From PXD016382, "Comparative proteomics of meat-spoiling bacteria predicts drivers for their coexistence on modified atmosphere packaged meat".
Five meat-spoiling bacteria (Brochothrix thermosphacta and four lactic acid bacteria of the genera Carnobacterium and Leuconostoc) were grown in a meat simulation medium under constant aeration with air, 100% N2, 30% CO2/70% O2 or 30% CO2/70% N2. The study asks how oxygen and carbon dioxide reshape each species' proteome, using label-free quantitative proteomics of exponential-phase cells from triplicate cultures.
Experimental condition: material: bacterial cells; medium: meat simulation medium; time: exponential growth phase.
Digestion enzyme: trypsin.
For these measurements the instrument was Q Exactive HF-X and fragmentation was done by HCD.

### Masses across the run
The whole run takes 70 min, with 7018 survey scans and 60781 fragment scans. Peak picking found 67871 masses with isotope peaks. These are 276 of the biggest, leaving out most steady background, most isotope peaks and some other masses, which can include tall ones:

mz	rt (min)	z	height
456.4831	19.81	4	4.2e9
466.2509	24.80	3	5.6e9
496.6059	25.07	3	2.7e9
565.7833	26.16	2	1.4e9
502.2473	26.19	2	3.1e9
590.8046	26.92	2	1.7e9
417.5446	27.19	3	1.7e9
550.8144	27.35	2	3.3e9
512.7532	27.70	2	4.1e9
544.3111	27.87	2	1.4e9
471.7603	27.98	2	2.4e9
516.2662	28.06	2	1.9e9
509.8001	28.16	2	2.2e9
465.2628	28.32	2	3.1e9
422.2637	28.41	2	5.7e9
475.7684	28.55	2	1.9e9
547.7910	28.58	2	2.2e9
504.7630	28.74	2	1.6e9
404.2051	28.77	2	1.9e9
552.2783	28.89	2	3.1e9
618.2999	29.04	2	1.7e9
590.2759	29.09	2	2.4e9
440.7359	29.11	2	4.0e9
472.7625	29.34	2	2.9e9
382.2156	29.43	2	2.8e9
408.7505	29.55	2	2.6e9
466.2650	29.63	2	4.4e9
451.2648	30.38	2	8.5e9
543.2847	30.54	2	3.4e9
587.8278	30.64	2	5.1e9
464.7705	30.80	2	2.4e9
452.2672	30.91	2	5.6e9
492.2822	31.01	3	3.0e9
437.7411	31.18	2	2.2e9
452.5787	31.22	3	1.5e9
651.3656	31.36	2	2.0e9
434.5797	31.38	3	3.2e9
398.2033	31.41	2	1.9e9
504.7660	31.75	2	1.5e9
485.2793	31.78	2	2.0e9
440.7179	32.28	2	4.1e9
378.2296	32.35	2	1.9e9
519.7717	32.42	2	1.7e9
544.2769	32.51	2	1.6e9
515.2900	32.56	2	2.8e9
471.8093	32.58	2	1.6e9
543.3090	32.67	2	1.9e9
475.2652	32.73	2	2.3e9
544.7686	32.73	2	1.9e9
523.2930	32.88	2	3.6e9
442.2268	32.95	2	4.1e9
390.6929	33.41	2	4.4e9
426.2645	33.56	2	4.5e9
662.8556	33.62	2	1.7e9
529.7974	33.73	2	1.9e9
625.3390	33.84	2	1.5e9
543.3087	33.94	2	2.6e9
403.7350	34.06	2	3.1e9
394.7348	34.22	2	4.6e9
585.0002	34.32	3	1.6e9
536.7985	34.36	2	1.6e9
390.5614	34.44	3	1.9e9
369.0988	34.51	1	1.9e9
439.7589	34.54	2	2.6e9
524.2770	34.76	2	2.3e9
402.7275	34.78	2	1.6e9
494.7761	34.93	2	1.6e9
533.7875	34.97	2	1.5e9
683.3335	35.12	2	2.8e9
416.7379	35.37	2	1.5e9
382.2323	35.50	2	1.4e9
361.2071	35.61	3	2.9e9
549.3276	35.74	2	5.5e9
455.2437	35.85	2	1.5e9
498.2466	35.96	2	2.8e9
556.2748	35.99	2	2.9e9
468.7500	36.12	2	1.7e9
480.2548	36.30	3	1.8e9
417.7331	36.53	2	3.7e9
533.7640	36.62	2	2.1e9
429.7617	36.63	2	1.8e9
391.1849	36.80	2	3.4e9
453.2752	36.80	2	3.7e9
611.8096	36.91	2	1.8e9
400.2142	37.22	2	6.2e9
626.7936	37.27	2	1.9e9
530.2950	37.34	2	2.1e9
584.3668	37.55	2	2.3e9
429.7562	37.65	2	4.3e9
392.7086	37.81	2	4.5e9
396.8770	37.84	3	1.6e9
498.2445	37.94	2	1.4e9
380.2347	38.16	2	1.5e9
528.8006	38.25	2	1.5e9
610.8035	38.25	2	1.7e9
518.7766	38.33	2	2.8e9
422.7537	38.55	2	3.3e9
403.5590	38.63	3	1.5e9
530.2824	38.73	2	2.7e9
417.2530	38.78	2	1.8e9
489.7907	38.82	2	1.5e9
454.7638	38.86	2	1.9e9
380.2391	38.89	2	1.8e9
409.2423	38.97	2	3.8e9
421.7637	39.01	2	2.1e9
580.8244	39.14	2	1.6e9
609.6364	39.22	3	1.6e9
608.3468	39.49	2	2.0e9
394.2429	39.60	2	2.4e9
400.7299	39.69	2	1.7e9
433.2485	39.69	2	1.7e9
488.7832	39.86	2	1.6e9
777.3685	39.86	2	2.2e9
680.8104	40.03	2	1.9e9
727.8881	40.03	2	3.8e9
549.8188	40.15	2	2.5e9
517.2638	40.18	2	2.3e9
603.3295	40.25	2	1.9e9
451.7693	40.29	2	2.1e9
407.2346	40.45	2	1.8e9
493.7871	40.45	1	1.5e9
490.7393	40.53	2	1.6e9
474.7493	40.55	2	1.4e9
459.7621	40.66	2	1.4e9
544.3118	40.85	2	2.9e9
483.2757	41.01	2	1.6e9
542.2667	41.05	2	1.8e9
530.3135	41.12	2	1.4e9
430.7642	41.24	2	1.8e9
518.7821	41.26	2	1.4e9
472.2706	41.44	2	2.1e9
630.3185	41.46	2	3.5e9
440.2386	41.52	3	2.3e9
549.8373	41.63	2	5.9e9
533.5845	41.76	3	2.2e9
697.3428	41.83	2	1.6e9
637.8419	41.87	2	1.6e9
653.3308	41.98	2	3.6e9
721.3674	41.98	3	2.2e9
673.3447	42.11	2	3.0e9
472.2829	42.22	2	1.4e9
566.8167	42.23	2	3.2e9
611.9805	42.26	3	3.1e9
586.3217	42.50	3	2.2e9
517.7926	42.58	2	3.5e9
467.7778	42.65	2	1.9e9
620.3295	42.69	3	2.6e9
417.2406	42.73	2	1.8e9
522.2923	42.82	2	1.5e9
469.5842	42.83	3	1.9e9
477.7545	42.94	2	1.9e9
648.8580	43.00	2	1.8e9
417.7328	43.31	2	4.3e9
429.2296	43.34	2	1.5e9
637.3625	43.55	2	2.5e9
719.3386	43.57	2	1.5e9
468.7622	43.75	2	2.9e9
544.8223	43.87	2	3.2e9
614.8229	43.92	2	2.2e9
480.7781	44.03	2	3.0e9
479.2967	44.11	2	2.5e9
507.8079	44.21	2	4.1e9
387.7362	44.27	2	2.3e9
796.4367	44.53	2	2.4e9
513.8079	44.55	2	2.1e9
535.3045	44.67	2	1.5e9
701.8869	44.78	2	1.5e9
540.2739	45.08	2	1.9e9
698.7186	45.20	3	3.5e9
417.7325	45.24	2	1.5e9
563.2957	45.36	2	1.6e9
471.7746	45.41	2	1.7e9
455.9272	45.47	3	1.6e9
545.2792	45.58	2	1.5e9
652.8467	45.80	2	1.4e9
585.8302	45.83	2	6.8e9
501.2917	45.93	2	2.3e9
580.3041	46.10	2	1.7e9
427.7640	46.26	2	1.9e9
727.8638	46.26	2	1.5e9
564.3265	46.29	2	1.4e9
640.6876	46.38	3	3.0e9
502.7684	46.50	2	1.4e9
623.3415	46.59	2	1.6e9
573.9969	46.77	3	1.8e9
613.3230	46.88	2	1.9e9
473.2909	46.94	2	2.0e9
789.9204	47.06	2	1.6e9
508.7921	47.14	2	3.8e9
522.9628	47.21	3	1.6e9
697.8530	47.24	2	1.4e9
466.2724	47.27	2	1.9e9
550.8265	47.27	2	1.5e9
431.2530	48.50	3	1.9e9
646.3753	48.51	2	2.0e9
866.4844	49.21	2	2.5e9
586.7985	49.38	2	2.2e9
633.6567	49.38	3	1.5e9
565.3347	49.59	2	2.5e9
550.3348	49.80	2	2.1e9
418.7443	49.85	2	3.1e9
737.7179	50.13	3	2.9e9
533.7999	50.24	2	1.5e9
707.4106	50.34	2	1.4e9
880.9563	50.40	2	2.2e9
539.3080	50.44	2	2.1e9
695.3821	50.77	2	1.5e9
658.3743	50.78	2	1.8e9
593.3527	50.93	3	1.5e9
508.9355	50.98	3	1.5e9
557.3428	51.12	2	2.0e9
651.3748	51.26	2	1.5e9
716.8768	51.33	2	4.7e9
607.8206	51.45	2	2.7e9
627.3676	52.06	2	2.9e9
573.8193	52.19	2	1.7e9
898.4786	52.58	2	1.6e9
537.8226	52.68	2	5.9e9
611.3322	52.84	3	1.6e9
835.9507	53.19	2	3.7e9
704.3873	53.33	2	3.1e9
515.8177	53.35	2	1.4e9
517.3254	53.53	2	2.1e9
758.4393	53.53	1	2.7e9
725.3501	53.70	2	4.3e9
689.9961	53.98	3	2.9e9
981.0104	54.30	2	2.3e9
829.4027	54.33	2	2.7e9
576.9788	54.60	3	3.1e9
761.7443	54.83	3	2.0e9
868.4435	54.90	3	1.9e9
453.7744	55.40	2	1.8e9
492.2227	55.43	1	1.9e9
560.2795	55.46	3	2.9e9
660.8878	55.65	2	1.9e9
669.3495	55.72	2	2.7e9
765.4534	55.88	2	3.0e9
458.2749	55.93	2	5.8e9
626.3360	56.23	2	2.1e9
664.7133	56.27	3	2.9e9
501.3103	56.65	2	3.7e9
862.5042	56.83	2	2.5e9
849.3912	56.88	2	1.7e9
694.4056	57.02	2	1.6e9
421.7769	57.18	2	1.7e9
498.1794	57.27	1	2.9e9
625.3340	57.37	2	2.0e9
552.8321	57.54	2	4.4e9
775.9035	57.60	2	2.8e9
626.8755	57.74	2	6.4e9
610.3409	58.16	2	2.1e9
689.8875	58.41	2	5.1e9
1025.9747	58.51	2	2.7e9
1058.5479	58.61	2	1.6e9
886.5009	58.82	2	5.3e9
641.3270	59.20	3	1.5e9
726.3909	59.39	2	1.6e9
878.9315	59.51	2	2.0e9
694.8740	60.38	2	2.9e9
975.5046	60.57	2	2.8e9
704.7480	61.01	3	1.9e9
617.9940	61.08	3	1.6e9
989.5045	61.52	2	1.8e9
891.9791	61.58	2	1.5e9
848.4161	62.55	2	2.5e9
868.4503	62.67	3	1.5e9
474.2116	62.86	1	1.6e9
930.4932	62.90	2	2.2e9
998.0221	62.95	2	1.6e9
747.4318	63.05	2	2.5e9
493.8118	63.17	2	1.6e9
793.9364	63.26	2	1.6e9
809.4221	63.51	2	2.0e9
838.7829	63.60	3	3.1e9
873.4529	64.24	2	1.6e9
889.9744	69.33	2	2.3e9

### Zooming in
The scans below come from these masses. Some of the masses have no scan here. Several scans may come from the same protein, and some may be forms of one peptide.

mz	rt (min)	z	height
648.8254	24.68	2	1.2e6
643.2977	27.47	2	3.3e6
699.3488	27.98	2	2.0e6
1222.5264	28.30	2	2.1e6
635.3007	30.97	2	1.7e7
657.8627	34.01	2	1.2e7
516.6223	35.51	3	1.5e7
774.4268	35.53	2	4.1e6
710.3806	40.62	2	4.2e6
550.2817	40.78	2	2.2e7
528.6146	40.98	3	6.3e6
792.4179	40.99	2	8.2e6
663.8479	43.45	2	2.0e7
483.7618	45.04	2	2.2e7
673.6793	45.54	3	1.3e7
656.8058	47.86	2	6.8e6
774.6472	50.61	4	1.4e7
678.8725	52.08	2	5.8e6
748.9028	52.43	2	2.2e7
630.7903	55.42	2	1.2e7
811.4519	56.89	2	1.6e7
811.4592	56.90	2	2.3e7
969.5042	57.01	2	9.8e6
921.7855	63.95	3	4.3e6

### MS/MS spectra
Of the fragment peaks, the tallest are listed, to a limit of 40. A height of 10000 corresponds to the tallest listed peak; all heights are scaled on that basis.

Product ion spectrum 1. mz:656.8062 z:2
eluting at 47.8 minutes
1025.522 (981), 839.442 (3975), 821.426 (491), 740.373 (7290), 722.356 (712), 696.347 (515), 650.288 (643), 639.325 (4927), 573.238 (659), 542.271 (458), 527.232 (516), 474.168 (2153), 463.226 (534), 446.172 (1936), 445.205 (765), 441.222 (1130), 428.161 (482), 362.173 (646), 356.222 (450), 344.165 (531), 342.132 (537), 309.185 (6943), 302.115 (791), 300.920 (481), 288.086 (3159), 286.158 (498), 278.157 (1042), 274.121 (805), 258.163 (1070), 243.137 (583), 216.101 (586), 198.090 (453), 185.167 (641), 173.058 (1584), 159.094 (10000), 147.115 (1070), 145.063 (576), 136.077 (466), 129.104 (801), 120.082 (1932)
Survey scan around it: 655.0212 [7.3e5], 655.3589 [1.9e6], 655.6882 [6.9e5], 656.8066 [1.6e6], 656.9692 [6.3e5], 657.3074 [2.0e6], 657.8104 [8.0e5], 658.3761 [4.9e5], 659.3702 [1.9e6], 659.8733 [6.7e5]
What each peak is:
129.104	y1-H2O
136.077	Y immonium
145.063	a2
147.115	y1
159.094	W immonium
173.058	b2
258.163	WV-CO internal
274.121	DW-CO internal
278.157	y2
286.158	WV internal
288.086	b3
302.115	DW internal
362.173	y6-NH3^2
441.222	y3
446.172	a4
463.226	TPTY internal
474.168	b4
542.271	y4
573.238	b5
639.325	y5
722.356	y6-H2O
740.373	y6
821.426	y7-H2O
839.442	y7
1025.522	y8
Shortlist:
* DGDWVTPTYMK (confidence 99%)
Protein: LTA synthase family protein (KII88_01735, A0AB35FXG1)

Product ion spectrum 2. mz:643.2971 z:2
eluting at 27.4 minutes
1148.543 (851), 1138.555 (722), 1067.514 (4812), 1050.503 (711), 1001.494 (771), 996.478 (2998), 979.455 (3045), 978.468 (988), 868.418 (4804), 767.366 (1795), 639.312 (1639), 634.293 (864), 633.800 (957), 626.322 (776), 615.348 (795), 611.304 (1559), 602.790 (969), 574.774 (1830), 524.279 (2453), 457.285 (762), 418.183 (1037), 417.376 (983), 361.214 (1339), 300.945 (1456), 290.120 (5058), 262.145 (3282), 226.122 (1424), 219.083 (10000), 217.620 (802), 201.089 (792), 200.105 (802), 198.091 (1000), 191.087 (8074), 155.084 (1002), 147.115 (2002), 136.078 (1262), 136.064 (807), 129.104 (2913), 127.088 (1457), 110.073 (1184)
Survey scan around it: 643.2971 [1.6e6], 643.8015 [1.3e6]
What each peak is:
129.104	y1-H2O
136.078	Y immonium
147.115	y1
155.084	b2-CH4SO
191.087	a2
200.105	AQ internal
219.083	b2
226.122	b3-CH4SO
262.145	y2
290.120	b3
361.214	y3
418.183	b4
524.279	y4
634.293	p-H2O^2
639.312	y5
767.366	y6
868.418	y7
978.468	y8-H2O
979.455	y8-NH3
996.478	y8
1067.514	y9
1138.555	y10
Shortlist:
* M[Oxidation]AAQTQDYVDK (confidence 99%)
Protein: LTA synthase family protein (KII88_01735, A0AB35FXG1)

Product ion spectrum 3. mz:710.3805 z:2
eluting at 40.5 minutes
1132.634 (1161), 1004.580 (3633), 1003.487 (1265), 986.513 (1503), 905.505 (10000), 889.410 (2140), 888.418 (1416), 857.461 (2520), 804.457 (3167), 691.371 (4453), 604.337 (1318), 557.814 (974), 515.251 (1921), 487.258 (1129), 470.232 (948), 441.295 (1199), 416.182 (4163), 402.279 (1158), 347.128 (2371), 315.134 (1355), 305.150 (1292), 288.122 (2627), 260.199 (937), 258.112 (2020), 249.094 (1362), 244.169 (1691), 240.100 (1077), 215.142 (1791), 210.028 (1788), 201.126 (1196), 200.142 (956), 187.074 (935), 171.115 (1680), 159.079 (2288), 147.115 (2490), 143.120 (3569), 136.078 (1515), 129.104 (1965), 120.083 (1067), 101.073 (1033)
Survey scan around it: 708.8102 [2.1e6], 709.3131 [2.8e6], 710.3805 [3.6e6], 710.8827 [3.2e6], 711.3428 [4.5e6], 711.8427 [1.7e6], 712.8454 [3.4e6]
What each peak is:
101.073	Q immonium
129.104	y1-H2O
147.115	y1
159.079	b2
187.074	GE internal
201.126	VT internal
215.142	TL internal
240.100	EQ-H2O internal
258.112	EQ internal
260.199	y2
288.122	b3
315.134	GEQ internal
402.279	y4
416.182	b4
487.258	a5
515.251	b5
557.814	y11-H2O^2
604.337	y6
691.371	y7
804.457	y8
905.505	y9
1004.580	y10
1132.634	y11
Shortlist:
* TGEQVTLSSDAALK (confidence 99%)
Protein: LTA synthase family protein (KII88_01735, A0AB35FXG1)

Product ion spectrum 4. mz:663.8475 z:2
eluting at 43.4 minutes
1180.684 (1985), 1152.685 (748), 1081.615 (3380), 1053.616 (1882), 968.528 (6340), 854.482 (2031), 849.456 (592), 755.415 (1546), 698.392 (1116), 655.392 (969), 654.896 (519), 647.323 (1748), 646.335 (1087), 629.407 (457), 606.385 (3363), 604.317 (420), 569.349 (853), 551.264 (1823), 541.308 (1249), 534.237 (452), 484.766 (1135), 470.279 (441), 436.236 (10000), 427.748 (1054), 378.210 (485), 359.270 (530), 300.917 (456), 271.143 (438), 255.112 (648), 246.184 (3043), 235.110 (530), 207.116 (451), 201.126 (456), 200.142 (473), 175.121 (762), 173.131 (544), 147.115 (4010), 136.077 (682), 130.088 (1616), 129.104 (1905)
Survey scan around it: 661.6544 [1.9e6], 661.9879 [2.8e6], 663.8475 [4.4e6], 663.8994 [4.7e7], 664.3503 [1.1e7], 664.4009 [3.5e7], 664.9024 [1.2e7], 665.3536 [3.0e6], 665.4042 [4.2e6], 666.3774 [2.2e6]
What each peak is:
130.088	y1-NH3
136.077	Y immonium
147.115	y1
173.131	a2
201.126	b2
604.317	y5-NH3
849.456	y7
Shortlist:
* VTNYDLAQFQK (confidence 90%)
Protein: LTA synthase family protein (KII88_01735, A0AB35FXG1)

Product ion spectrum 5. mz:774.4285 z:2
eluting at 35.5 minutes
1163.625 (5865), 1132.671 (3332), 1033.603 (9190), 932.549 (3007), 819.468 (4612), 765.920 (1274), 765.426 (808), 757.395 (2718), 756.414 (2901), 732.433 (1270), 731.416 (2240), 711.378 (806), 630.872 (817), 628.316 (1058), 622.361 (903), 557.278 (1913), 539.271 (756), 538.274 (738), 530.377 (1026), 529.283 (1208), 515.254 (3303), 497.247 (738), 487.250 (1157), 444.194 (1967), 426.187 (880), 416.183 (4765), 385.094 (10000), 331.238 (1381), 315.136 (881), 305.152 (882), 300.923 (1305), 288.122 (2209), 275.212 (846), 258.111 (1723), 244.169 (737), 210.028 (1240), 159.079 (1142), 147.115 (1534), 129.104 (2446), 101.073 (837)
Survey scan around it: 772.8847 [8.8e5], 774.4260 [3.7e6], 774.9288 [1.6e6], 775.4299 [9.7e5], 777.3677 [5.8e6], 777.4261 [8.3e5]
Compared with scan 3, this peptide measures about 128.10 Da heavier. The peaks in common include that scan's b2, b3, b4, b5 and y1. Shifted by that mass: scan 3's y4 to 530.377 (y5 here), y6 to 732.433 (y7 here), y7 to 819.468 (y8 here), y8 to 932.549 (y9 here), y9 to 1033.603 (y10 here).
What each peak is:
101.073	Q immonium
129.104	y1-H2O
147.115	y1
159.079	b2
258.111	EQ internal
275.212	y2
288.122	b3
315.136	GEQ internal
416.183	b4
497.247	b5-H2O
515.254	b5
530.377	y5
622.361	y12-NH3^2
630.872	y12^2
711.378	b7-H2O
732.433	y7
765.426	p-H2O^2
765.920	p-NH3^2
819.468	y8
932.549	y9
1033.603	y10
1132.671	y11
Shortlist:
* TGEQVTLSSDAALKK (confidence 99%)
Protein: LTA synthase family protein (KII88_01735, A0AB35FXG1)

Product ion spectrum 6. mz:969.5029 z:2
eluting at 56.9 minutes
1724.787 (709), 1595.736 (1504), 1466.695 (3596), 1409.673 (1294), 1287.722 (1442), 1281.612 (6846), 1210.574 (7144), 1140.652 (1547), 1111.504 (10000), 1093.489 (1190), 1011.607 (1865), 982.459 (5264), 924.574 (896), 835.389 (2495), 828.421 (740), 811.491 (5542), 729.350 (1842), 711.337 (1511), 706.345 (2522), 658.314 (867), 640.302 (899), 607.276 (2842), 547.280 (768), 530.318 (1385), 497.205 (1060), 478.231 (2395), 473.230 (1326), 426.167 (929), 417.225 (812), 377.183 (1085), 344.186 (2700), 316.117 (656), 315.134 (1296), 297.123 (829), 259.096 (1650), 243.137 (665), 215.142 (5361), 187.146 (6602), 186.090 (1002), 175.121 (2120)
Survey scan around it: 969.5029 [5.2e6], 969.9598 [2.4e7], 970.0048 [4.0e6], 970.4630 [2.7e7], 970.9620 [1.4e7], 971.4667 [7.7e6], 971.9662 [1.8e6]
What each peak is:
175.121	y1
417.225	y3
811.491	y7
924.574	y8
1011.607	y9
1140.652	y10
1287.722	y11
Shortlist:
* YGTNNTFESLPAILNQR (confidence 90%)
Protein: LTA synthase family protein (KII88_01735, A0AB35FXG1)
Probably co-isolated: TLEEGQAVEFEVETSDR/2 at m/z 969.96, with b2 215.142, b3 344.186, y3 377.183, b4 473.230, y4 478.231, y5 607.276, b6 658.314, y6 706.345, b7 729.350, b8 828.421, y7 835.389, y8 982.459, y9 1111.504, y10 1210.574, y11 1281.612, y12 1409.673, y13 1466.695, y14 1595.736, y15 1724.787

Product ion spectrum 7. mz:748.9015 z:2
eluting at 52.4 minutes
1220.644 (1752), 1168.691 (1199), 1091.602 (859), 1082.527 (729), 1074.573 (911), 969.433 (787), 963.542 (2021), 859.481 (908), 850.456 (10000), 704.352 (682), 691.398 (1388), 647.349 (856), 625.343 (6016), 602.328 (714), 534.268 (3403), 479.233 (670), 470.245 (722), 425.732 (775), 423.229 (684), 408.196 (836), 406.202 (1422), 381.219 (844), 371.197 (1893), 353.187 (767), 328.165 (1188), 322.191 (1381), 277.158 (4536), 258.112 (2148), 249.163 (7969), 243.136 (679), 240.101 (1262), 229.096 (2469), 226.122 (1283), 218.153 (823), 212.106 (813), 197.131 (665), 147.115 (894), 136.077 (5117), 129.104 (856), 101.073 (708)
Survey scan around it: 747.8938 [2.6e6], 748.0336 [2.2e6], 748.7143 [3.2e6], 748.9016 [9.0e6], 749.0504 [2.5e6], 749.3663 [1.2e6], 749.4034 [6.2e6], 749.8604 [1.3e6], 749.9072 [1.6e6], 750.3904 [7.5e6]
What each peak is:
101.073	Q immonium
129.104	y1-H2O
136.077	Y immonium
147.115	y1
218.153	y2
226.122	PQ internal
240.101	EQ-H2O internal
243.136	LE internal
249.163	a2
258.112	EQ internal
277.158	b2
353.187	LEQ-H2O internal
371.197	LEQ internal
381.219	y3
406.202	b3
408.196	PFY internal
425.732	y7^2
470.245	PQPF internal
479.233	PFYA internal
534.268	b4
625.343	y5
647.349	b5
704.352	PQPFYA internal
850.456	y7
963.542	y8
1074.573	y9-NH3
1091.602	y9
1220.644	y10
Shortlist:
* YLEQLPQPFYAK (confidence 99%)
Protein: LTA synthase family protein (KII88_01735, A0AB35FXG1)

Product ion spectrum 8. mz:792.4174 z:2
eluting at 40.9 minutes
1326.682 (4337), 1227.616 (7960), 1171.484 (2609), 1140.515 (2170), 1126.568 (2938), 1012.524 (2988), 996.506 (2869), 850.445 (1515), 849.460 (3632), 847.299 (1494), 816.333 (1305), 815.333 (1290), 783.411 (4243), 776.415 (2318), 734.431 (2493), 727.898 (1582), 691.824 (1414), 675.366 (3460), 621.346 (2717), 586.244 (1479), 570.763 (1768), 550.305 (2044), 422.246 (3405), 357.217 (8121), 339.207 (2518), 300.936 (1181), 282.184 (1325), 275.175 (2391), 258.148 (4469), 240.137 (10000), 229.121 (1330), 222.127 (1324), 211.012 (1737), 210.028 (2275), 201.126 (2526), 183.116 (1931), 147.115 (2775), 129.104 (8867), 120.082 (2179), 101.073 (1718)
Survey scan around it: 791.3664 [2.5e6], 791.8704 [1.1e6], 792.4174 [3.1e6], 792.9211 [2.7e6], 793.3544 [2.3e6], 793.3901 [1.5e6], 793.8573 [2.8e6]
What each peak is:
101.073	Q immonium
120.082	F immonium
129.104	y1-H2O
147.115	y1
183.116	VT-H2O internal
201.126	VT internal
229.121	DL internal
240.137	b2-H2O
258.148	b2
275.175	y2
339.207	b3-H2O
357.217	b3
422.246	y3
550.305	y4
621.346	y5
727.898	y12^2
734.431	y6
783.411	p-H2O^2
849.460	y7
1012.524	y8
1126.568	y9
1227.616	y10
1326.682	y11
Shortlist:
* EKVTNYDLAQFQK (confidence 99%)
Protein: LTA synthase family protein (KII88_01735, A0AB35FXG1)

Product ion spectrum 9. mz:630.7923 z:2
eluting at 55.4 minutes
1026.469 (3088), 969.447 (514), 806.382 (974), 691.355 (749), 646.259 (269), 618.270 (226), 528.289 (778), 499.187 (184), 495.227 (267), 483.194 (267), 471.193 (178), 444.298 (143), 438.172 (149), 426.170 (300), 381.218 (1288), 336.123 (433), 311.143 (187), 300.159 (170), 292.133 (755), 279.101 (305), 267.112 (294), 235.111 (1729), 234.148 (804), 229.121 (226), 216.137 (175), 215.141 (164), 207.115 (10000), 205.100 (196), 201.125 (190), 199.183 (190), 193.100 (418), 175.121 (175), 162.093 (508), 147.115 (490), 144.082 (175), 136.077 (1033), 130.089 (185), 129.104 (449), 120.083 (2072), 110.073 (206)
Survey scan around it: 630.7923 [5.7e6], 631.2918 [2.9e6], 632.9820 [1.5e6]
What each peak is:
120.083	F immonium
129.104	y1-H2O
130.089	y1-NH3
136.077	Y immonium
147.115	y1
205.100	FG internal
207.115	a2
216.137	y2-H2O
234.148	y2
235.111	b2
279.101	YD internal
292.133	b3
311.143	YF internal
336.123	GYD internal
381.218	y3
426.170	DYF internal
483.194	FGYD internal
499.187	GYDY internal
528.289	y4
691.355	y5
806.382	y6
969.447	y7
1026.469	y8
Shortlist:
* SFGYDYFFSK (confidence 99%)
Protein: LTA synthase family protein (KII88_01735, A0AB35FXG1)

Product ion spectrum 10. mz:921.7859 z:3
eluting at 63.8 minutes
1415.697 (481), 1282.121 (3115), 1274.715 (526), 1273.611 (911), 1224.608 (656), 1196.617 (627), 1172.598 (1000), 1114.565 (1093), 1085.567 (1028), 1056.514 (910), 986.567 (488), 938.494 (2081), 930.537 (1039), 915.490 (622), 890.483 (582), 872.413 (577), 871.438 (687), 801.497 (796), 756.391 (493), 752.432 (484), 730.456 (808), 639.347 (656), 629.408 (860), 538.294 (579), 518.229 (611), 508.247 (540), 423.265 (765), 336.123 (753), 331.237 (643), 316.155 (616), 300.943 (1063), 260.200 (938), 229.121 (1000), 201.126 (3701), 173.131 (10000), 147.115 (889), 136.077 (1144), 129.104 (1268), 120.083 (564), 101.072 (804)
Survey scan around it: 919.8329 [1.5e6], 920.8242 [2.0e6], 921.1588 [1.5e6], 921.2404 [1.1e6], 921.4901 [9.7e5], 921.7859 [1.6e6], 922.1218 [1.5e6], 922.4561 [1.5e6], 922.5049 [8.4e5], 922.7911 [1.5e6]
What each peak is:
101.072	Q immonium
120.083	F immonium
129.104	y1-H2O
136.077	Y immonium
147.115	y1
173.131	a2
201.126	b2
229.121	LD internal
260.200	y2
316.155	b3
336.123	DGY internal
423.265	y3
518.229	b5-H2O
538.294	y4
639.347	y5
752.432	y6
938.494	y8
1056.514	y18-NH3^2
1085.567	y9
1114.565	y19^2
1172.598	y10
1224.608	y21^2
1273.611	y22-NH3^2
1282.121	y22^2
1415.697	y12
Shortlist:
* TVDGYVQTAHYLDQSFGELTDYLK (confidence 99%)
Protein: LTA synthase family protein (KII88_01735, A0AB35FXG1)

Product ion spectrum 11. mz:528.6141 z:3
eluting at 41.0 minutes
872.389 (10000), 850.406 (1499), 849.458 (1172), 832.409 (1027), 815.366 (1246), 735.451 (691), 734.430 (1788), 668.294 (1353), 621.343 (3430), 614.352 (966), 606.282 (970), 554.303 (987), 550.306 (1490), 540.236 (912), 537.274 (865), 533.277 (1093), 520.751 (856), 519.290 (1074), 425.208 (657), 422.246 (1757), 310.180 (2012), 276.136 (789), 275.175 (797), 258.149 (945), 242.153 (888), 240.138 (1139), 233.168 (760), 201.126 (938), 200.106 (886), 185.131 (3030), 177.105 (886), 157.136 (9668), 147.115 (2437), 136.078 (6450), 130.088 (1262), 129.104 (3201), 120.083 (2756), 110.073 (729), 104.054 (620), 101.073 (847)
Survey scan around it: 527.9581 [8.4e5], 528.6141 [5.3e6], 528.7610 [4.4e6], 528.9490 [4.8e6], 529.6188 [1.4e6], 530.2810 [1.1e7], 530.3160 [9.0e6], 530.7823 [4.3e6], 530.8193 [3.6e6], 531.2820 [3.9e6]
The same neutral mass as scan 8, in a different charge state and at about the same time. Shared peaks include that scan's b2, y1, y2, y3, y4, y5, y6 and y7.
What each peak is:
101.073	Q immonium
120.083	F immonium
129.104	y1-H2O
130.088	y1-NH3
136.078	Y immonium
147.115	y1
200.106	AQ internal
201.126	VT internal
240.138	b2-H2O
258.149	b2
275.175	y2
276.136	QF internal
422.246	y3
533.277	y4-NH3
550.306	y4
554.303	b5-H2O
621.343	y5
734.430	y6
849.458	y7
850.406	b7
Shortlist:
* EKVTNYDLAQFQK (confidence 99%)
Protein: LTA synthase family protein (KII88_01735, A0AB35FXG1)
Probably co-isolated: ALGFQDDYK/2 at m/z 528.76, with b2 185.131, b3 242.153, y2 310.180, y3 425.208, y4 540.236, y5 668.294, y6 815.366, y7 872.389

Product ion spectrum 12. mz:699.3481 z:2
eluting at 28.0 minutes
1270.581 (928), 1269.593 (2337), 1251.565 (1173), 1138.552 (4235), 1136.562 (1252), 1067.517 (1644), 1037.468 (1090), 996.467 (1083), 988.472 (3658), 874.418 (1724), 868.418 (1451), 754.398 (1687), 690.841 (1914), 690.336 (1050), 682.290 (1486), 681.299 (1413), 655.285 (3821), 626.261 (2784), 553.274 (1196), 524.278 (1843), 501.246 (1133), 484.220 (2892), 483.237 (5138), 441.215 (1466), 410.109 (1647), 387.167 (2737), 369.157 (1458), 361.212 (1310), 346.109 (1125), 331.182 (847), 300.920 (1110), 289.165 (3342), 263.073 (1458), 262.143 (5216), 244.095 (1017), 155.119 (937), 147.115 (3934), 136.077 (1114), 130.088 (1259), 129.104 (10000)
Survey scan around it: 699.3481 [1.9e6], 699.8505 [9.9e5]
Against scan 2, the neutral mass is about 112.10 Da heavier. Recurring here: scan 2's y1, y2, y3, y4, y7, y8, y9 and y10. Shifted by that mass: that scan's b2 to 331.182 (b3 here).
What each peak is:
129.104	y1-H2O
130.088	y1-NH3
136.077	Y immonium
147.115	y1
262.143	y2
331.182	b3
361.212	y3
524.278	y4
690.336	p-H2O^2
690.841	p-NH3^2
868.418	y7
874.418	b8
996.467	y8
1037.468	b9
1067.517	y9
1136.562	b10
1138.552	y10
1251.565	b11
1269.593	y11
Shortlist:
* KMAAQTQDYVDK (confidence 99%)
Protein: LTA synthase family protein (KII88_01735, A0AB35FXG1)

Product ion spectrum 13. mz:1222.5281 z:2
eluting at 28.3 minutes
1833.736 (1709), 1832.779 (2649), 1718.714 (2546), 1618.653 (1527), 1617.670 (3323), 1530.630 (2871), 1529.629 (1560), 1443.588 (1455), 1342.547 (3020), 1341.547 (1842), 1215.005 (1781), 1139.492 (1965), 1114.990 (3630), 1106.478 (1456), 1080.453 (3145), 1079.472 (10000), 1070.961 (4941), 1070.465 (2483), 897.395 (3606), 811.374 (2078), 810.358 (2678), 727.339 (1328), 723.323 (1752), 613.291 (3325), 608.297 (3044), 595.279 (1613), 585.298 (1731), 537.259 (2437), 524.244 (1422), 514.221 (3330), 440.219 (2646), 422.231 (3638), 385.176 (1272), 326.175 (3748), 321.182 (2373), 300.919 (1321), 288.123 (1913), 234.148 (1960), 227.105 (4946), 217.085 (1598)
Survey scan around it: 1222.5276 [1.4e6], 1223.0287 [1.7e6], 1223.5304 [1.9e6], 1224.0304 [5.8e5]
What each peak is:
217.085	b2
227.105	PE internal
234.148	y2
288.123	b3
321.182	y3
326.175	PEV internal
385.176	b4
422.231	y4
440.219	PEVN internal
514.221	b5
537.259	y5
585.298	a6
595.279	b6-H2O
608.297	y6
613.291	b6
723.323	y7
727.339	b7
810.358	y8
897.395	y9
1070.465	y21-NH3^2
1070.961	y21-NH3^2 isotope
1139.492	y11
1341.547	y13
1342.547	y13 isotope
1529.629	y15
1530.630	b15-NH3
1617.670	b16-NH3
Shortlist:
* TDAPEVNTSSTSDNQSSDADTSSK (confidence 99%)
Protein: LTA synthase family protein (KII88_01735, A0AB35FXG1)

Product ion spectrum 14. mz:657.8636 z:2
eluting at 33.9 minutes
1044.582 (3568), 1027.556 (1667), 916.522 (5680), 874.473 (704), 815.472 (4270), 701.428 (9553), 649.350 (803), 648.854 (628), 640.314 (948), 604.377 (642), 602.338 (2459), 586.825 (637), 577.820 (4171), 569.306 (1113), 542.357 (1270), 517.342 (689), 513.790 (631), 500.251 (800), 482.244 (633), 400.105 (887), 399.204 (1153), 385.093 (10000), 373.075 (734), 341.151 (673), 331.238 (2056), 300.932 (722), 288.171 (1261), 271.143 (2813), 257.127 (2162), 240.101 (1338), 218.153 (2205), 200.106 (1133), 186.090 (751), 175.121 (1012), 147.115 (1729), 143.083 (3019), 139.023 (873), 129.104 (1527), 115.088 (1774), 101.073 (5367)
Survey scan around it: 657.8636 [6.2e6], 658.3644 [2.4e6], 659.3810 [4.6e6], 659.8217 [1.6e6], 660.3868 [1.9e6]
What each peak is:
101.073	Q immonium
115.088	a2
129.104	y1-H2O
143.083	b2
147.115	y1
200.106	AQ internal
218.153	y2
257.127	QQ internal
271.143	b3
331.238	y3
399.204	b4
482.244	b5-H2O
500.251	b5
513.790	y10-H2O^2
517.342	y5
577.820	y11-H2O^2
586.825	y11^2
604.377	y6
648.854	p-H2O^2
649.350	p-NH3^2
701.428	y7
815.472	y8
916.522	y9
1027.556	y10-NH3
1044.582	y10
Shortlist:
* AAQQTNPSSVLAK (confidence 99%)
Protein: LTA synthase family protein (KII88_01735, A0AB35FXG1)

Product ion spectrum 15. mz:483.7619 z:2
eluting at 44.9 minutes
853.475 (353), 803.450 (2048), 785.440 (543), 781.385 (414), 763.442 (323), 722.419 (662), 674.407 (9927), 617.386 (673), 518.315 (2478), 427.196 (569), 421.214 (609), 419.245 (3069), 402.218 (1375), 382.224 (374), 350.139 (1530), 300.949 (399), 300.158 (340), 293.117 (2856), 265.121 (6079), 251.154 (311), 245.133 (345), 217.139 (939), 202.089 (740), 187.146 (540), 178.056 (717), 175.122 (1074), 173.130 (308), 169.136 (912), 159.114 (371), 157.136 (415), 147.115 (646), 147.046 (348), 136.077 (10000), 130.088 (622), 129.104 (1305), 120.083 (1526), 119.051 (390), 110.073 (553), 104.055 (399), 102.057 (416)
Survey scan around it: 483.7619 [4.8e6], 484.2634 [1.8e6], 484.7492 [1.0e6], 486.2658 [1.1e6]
What each peak is:
102.057	E immonium
120.083	F immonium
136.077	Y immonium
175.122	y1
245.133	PF internal
265.121	a2
293.117	b2
350.139	b3
402.218	y3-NH3
419.245	y3
518.315	y4
617.386	y5
674.407	y6
785.440	y7-H2O
803.450	y7
Shortlist:
* YEGVVPFR (confidence 99%)
Protein: LTA synthase family protein (KII88_01735, A0AB35FXG1)

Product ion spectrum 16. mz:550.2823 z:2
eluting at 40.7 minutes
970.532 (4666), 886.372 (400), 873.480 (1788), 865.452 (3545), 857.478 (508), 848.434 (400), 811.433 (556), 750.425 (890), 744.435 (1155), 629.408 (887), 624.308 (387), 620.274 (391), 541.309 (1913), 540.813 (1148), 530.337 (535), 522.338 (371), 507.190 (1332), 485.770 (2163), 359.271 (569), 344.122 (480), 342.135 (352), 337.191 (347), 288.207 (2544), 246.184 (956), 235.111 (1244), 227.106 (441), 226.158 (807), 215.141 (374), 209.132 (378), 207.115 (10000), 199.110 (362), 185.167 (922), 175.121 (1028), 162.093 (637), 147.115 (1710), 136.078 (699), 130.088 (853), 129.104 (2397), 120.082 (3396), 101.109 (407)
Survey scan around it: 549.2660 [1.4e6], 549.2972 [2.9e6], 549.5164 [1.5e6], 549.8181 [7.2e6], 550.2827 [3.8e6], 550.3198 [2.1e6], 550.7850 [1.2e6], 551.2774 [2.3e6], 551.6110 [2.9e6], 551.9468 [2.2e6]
What each peak is:
101.109	K immonium
120.082	F immonium
129.104	y1-H2O
130.088	y1-NH3
136.078	Y immonium
147.115	y1
207.115	a2
235.111	b2
246.184	y2
344.122	DNN internal
359.271	y3
507.190	DNNY internal
522.338	y4
750.425	y6
865.452	y7
Shortlist:
* SFDNNYIVK (confidence 99%)
Protein: LTA synthase family protein (KII88_01735, A0AB35FXG1)
Probably co-isolated: KPEDVLEIR/2 at m/z 549.82, with y1 175.121, b2 226.158, y2 288.207, y4 530.337, y5 629.408, y6 744.435, b7 811.433, y7 873.480, y8 970.532

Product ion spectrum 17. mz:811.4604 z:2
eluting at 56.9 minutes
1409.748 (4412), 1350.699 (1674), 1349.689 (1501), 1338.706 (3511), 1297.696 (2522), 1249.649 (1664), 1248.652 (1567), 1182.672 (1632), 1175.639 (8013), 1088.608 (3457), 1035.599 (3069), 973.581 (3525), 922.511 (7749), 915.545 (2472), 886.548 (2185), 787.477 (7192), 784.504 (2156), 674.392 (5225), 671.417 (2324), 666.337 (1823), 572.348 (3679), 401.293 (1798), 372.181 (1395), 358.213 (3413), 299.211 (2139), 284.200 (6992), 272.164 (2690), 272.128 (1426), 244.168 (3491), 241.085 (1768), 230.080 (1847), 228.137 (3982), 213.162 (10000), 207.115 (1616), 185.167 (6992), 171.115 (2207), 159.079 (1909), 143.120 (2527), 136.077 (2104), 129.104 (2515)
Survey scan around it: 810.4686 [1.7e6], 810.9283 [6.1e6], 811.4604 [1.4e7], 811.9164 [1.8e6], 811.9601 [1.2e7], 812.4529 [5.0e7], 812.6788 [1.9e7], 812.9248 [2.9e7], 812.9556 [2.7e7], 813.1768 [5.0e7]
What each peak is:
136.077	Y immonium
159.079	TG internal
185.167	a2
213.162	b2
272.164	ITG internal
284.200	b3
401.293	y3
674.392	y6
787.477	y7
886.548	y8
973.581	y9
1088.608	y10
1175.639	y11
1338.706	y12
1409.748	y13
Shortlist:
* VLAYSDSVITGDLLR (confidence 90%)
Protein: LTA synthase family protein (KII88_01735, A0AB35FXG1)
Probably co-isolated: AVGVDFIGGYSALVQK/2 at m/z 812.45, with b2 171.115, b3 228.137, y9 922.511, y10 1035.599, y11 1182.672, y12 1297.696

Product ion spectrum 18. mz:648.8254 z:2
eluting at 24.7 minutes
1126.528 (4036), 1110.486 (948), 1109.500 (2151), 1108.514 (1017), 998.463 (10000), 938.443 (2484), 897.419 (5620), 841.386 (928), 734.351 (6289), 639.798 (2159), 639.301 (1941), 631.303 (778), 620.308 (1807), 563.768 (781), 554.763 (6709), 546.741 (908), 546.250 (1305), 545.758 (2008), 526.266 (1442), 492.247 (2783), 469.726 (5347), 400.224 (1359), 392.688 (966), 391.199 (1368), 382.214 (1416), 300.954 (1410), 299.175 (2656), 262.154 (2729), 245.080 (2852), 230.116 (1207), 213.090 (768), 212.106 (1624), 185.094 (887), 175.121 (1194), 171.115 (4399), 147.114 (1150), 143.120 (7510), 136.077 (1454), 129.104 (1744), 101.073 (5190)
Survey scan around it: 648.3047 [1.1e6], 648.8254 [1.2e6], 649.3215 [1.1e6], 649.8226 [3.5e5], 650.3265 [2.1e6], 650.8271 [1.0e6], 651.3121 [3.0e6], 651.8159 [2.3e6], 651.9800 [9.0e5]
What each peak is:
101.073	Q immonium
136.077	Y immonium
143.120	a2
171.115	b2
175.121	y1
212.106	QT-H2O internal
230.116	QT internal
262.154	y2
299.175	b3
382.214	b4-H2O
391.199	y3
400.224	b4
492.247	y4
554.763	y9-H2O^2
563.768	y9^2
620.308	y5
734.351	y6
897.419	y7
998.463	y8
1108.514	y9-H2O
1109.500	y9-NH3
1126.528	y9
Shortlist:
* AVQTYNQTESR (confidence 99%)
Protein: LTA synthase family protein (KII88_01735, A0AB35FXG1)

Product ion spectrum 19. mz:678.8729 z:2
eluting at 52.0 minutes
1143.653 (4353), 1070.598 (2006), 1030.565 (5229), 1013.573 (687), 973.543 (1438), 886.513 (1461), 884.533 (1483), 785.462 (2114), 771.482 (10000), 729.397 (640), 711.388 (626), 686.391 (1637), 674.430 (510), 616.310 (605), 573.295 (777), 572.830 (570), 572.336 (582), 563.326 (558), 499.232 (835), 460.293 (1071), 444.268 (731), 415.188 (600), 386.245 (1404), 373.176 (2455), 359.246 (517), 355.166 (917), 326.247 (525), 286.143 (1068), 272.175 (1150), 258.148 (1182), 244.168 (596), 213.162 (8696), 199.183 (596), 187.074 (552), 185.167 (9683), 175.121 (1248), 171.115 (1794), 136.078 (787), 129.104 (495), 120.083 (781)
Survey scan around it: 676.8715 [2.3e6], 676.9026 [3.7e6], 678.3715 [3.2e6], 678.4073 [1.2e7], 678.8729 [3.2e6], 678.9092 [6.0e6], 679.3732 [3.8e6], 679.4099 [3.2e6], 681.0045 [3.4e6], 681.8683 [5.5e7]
What each peak is: -
Shortlist: no confident match

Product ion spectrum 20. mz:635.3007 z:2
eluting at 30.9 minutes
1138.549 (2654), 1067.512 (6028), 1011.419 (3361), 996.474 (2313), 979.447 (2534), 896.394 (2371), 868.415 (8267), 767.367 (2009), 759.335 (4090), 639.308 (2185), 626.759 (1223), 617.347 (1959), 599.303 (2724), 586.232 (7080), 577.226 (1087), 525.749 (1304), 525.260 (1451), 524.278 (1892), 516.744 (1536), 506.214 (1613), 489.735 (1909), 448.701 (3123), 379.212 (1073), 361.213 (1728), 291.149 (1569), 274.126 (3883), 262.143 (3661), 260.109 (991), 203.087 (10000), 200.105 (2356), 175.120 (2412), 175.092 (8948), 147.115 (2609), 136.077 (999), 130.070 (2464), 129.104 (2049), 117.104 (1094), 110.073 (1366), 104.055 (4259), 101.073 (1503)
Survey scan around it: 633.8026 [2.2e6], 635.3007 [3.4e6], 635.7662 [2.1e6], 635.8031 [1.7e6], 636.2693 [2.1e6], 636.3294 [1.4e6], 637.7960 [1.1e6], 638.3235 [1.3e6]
Compared with scan 2, the neutral mass is about 15.99 Da lighter. The peaks in common include scan 2's y3, y4, y5, y6, y7, y8, y9 and y10. Moved by the same mass: that scan's b2 to 203.087, b3 to 274.126.
What each peak is:
101.073	Q immonium
104.055	M immonium
129.104	y1-H2O
136.077	Y immonium
147.115	y1
175.092	a2
200.105	AQ internal
203.087	b2
262.143	y2
274.126	b3
361.213	y3
489.735	y8-H2O^2
524.278	y4
525.260	y9-H2O^2
525.749	y9-NH3^2
639.308	y5
767.367	y6
868.415	y7
979.447	y8-NH3
996.474	y8
1067.512	y9
1138.549	y10
Shortlist:
* MAAQTQDYVDK (confidence 99%)
Protein: LTA synthase family protein (KII88_01735, A0AB35FXG1)

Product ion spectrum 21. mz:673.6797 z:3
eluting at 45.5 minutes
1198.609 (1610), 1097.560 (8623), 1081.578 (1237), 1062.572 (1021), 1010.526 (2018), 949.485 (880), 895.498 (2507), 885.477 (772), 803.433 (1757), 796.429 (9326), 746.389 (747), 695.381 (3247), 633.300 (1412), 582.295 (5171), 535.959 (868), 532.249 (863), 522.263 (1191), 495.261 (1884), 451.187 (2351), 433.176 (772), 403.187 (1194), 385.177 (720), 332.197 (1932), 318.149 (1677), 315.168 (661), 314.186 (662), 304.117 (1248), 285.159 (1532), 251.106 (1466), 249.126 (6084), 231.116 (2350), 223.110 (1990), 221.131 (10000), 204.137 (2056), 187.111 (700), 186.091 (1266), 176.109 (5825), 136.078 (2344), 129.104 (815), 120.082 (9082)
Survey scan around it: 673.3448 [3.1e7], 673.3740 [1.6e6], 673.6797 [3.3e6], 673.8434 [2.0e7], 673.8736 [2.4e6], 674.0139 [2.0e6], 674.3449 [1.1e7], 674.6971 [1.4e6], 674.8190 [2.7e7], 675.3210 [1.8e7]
What each peak is:
120.082	F immonium
129.104	y1-H2O
136.078	Y immonium
223.110	a2
251.106	b2
746.389	y14-NH3^2
803.433	y15^2
1081.578	y10
Shortlist:
* SYYPNANKPSFNVGYGLK (confidence 50%)
Protein: LTA synthase family protein (KII88_01735, A0AB35FXG1), if the peptide is right

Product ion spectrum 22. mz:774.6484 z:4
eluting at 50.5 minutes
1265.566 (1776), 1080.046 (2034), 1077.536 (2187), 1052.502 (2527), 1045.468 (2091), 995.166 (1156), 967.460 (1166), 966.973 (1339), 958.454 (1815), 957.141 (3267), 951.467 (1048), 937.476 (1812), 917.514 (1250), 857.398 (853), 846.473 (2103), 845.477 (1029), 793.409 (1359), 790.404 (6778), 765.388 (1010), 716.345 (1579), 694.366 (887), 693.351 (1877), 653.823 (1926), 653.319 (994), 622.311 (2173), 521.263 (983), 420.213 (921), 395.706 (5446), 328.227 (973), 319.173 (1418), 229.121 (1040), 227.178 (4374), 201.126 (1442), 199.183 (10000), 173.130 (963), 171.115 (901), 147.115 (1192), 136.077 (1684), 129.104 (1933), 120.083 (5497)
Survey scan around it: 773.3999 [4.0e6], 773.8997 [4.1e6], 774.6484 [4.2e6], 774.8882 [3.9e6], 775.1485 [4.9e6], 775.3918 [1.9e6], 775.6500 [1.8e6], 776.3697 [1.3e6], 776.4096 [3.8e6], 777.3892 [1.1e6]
What each peak is:
120.083	F immonium
129.104	y1-H2O
136.077	Y immonium
147.115	y1
173.130	TV-CO internal
199.183	a2
201.126	TV internal
227.178	b2
229.121	LD internal
328.227	b3
395.706	y8^2
420.213	y4
521.263	y5
622.311	y6
693.351	y7
790.404	y8
937.476	y9
957.141	y25^3
1052.502	y10
1077.536	y19^2
1080.046	b18^2
Shortlist:
* LLTVTNHYPYELDKENIDFPATTTGDK (confidence 90%)
Protein: LTA synthase family protein (KII88_01735, A0AB35FXG1)

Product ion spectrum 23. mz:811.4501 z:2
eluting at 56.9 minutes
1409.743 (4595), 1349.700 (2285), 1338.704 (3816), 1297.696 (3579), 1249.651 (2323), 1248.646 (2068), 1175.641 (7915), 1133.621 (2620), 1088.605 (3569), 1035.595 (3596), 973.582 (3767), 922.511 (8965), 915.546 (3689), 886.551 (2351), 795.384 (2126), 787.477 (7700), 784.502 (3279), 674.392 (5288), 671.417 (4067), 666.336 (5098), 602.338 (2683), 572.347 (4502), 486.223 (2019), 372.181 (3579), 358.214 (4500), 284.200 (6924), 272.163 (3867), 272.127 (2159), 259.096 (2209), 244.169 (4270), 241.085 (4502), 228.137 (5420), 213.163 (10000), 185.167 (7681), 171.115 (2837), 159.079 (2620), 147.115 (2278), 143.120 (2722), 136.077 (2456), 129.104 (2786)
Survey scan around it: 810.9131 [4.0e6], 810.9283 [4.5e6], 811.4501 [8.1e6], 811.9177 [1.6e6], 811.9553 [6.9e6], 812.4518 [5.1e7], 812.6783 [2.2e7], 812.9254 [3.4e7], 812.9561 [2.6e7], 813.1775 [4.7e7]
The same precursor as scan 17 and at about the same time. Recurring here: that scan's y6, y7, y8, y9, y10, y11, y12 and y13.
What each peak is:
136.077	Y immonium
159.079	TG internal
185.167	a2
213.163	b2
272.163	ITG internal
284.200	b3
674.392	y6
787.477	y7
886.551	y8
973.582	y9
1088.605	y10
1175.641	y11
1338.704	y12
1409.743	y13
Shortlist:
* VLAYSDSVITGDLLR (confidence 90%)
Protein: LTA synthase family protein (KII88_01735, A0AB35FXG1)

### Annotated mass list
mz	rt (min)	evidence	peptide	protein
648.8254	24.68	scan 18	AVQTYNQTESR	LTA synthase family protein (A0AB35FXG1)
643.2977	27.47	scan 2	M[Oxidation]AAQTQDYVDK	LTA synthase family protein (A0AB35FXG1)
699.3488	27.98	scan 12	KMAAQTQDYVDK	LTA synthase family protein (A0AB35FXG1)
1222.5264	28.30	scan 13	TDAPEVNTSSTSDNQSSDADTSSK	LTA synthase family protein (A0AB35FXG1)
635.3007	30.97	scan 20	MAAQTQDYVDK	LTA synthase family protein (A0AB35FXG1)
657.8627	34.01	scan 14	AAQQTNPSSVLAK	LTA synthase family protein (A0AB35FXG1)
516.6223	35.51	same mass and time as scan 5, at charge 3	TGEQVTLSSDAALKK	LTA synthase family protein (A0AB35FXG1)
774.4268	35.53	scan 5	TGEQVTLSSDAALKK	LTA synthase family protein (A0AB35FXG1)
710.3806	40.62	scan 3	TGEQVTLSSDAALK	LTA synthase family protein (A0AB35FXG1)
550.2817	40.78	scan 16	SFDNNYIVK	LTA synthase family protein (A0AB35FXG1)
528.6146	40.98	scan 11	EKVTNYDLAQFQK	LTA synthase family protein (A0AB35FXG1)
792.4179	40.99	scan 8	EKVTNYDLAQFQK	LTA synthase family protein (A0AB35FXG1)
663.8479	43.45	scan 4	VTNYDLAQFQK	LTA synthase family protein (A0AB35FXG1)
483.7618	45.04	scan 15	YEGVVPFR	LTA synthase family protein (A0AB35FXG1)
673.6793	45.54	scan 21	SYYPNANKPSFNVGYGLK (uncertain)	LTA synthase family protein (A0AB35FXG1), if the peptide is right
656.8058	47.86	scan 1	DGDWVTPTYMK	LTA synthase family protein (A0AB35FXG1)
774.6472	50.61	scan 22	LLTVTNHYPYELDKENIDFPATTTGDK	LTA synthase family protein (A0AB35FXG1)
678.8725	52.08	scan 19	unknown	-
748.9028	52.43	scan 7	YLEQLPQPFYAK	LTA synthase family protein (A0AB35FXG1)
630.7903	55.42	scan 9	SFGYDYFFSK	LTA synthase family protein (A0AB35FXG1)
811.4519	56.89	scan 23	VLAYSDSVITGDLLR	LTA synthase family protein (A0AB35FXG1)
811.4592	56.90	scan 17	VLAYSDSVITGDLLR	LTA synthase family protein (A0AB35FXG1)
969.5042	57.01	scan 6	YGTNNTFESLPAILNQR	LTA synthase family protein (A0AB35FXG1)
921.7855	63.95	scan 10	TVDGYVQTAHYLDQSFGELTDYLK	LTA synthase family protein (A0AB35FXG1)

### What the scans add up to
- Scans 1, 2, 3, 4, 5, 6, 7, 8, 9, 10, 11, 12, 13, 14, 15, 16, 17, 18, 20, 22 and 23: 18 peptides of LTA synthase family protein (KII88_01735, A0AB35FXG1). These scans cover residues 203-211, 223-233, 341-357, 380-389, 418-480, 514-526, 577-595, 605-645, 674-686 and 698-721 of its 721 residues. Scan 21 may belong here too.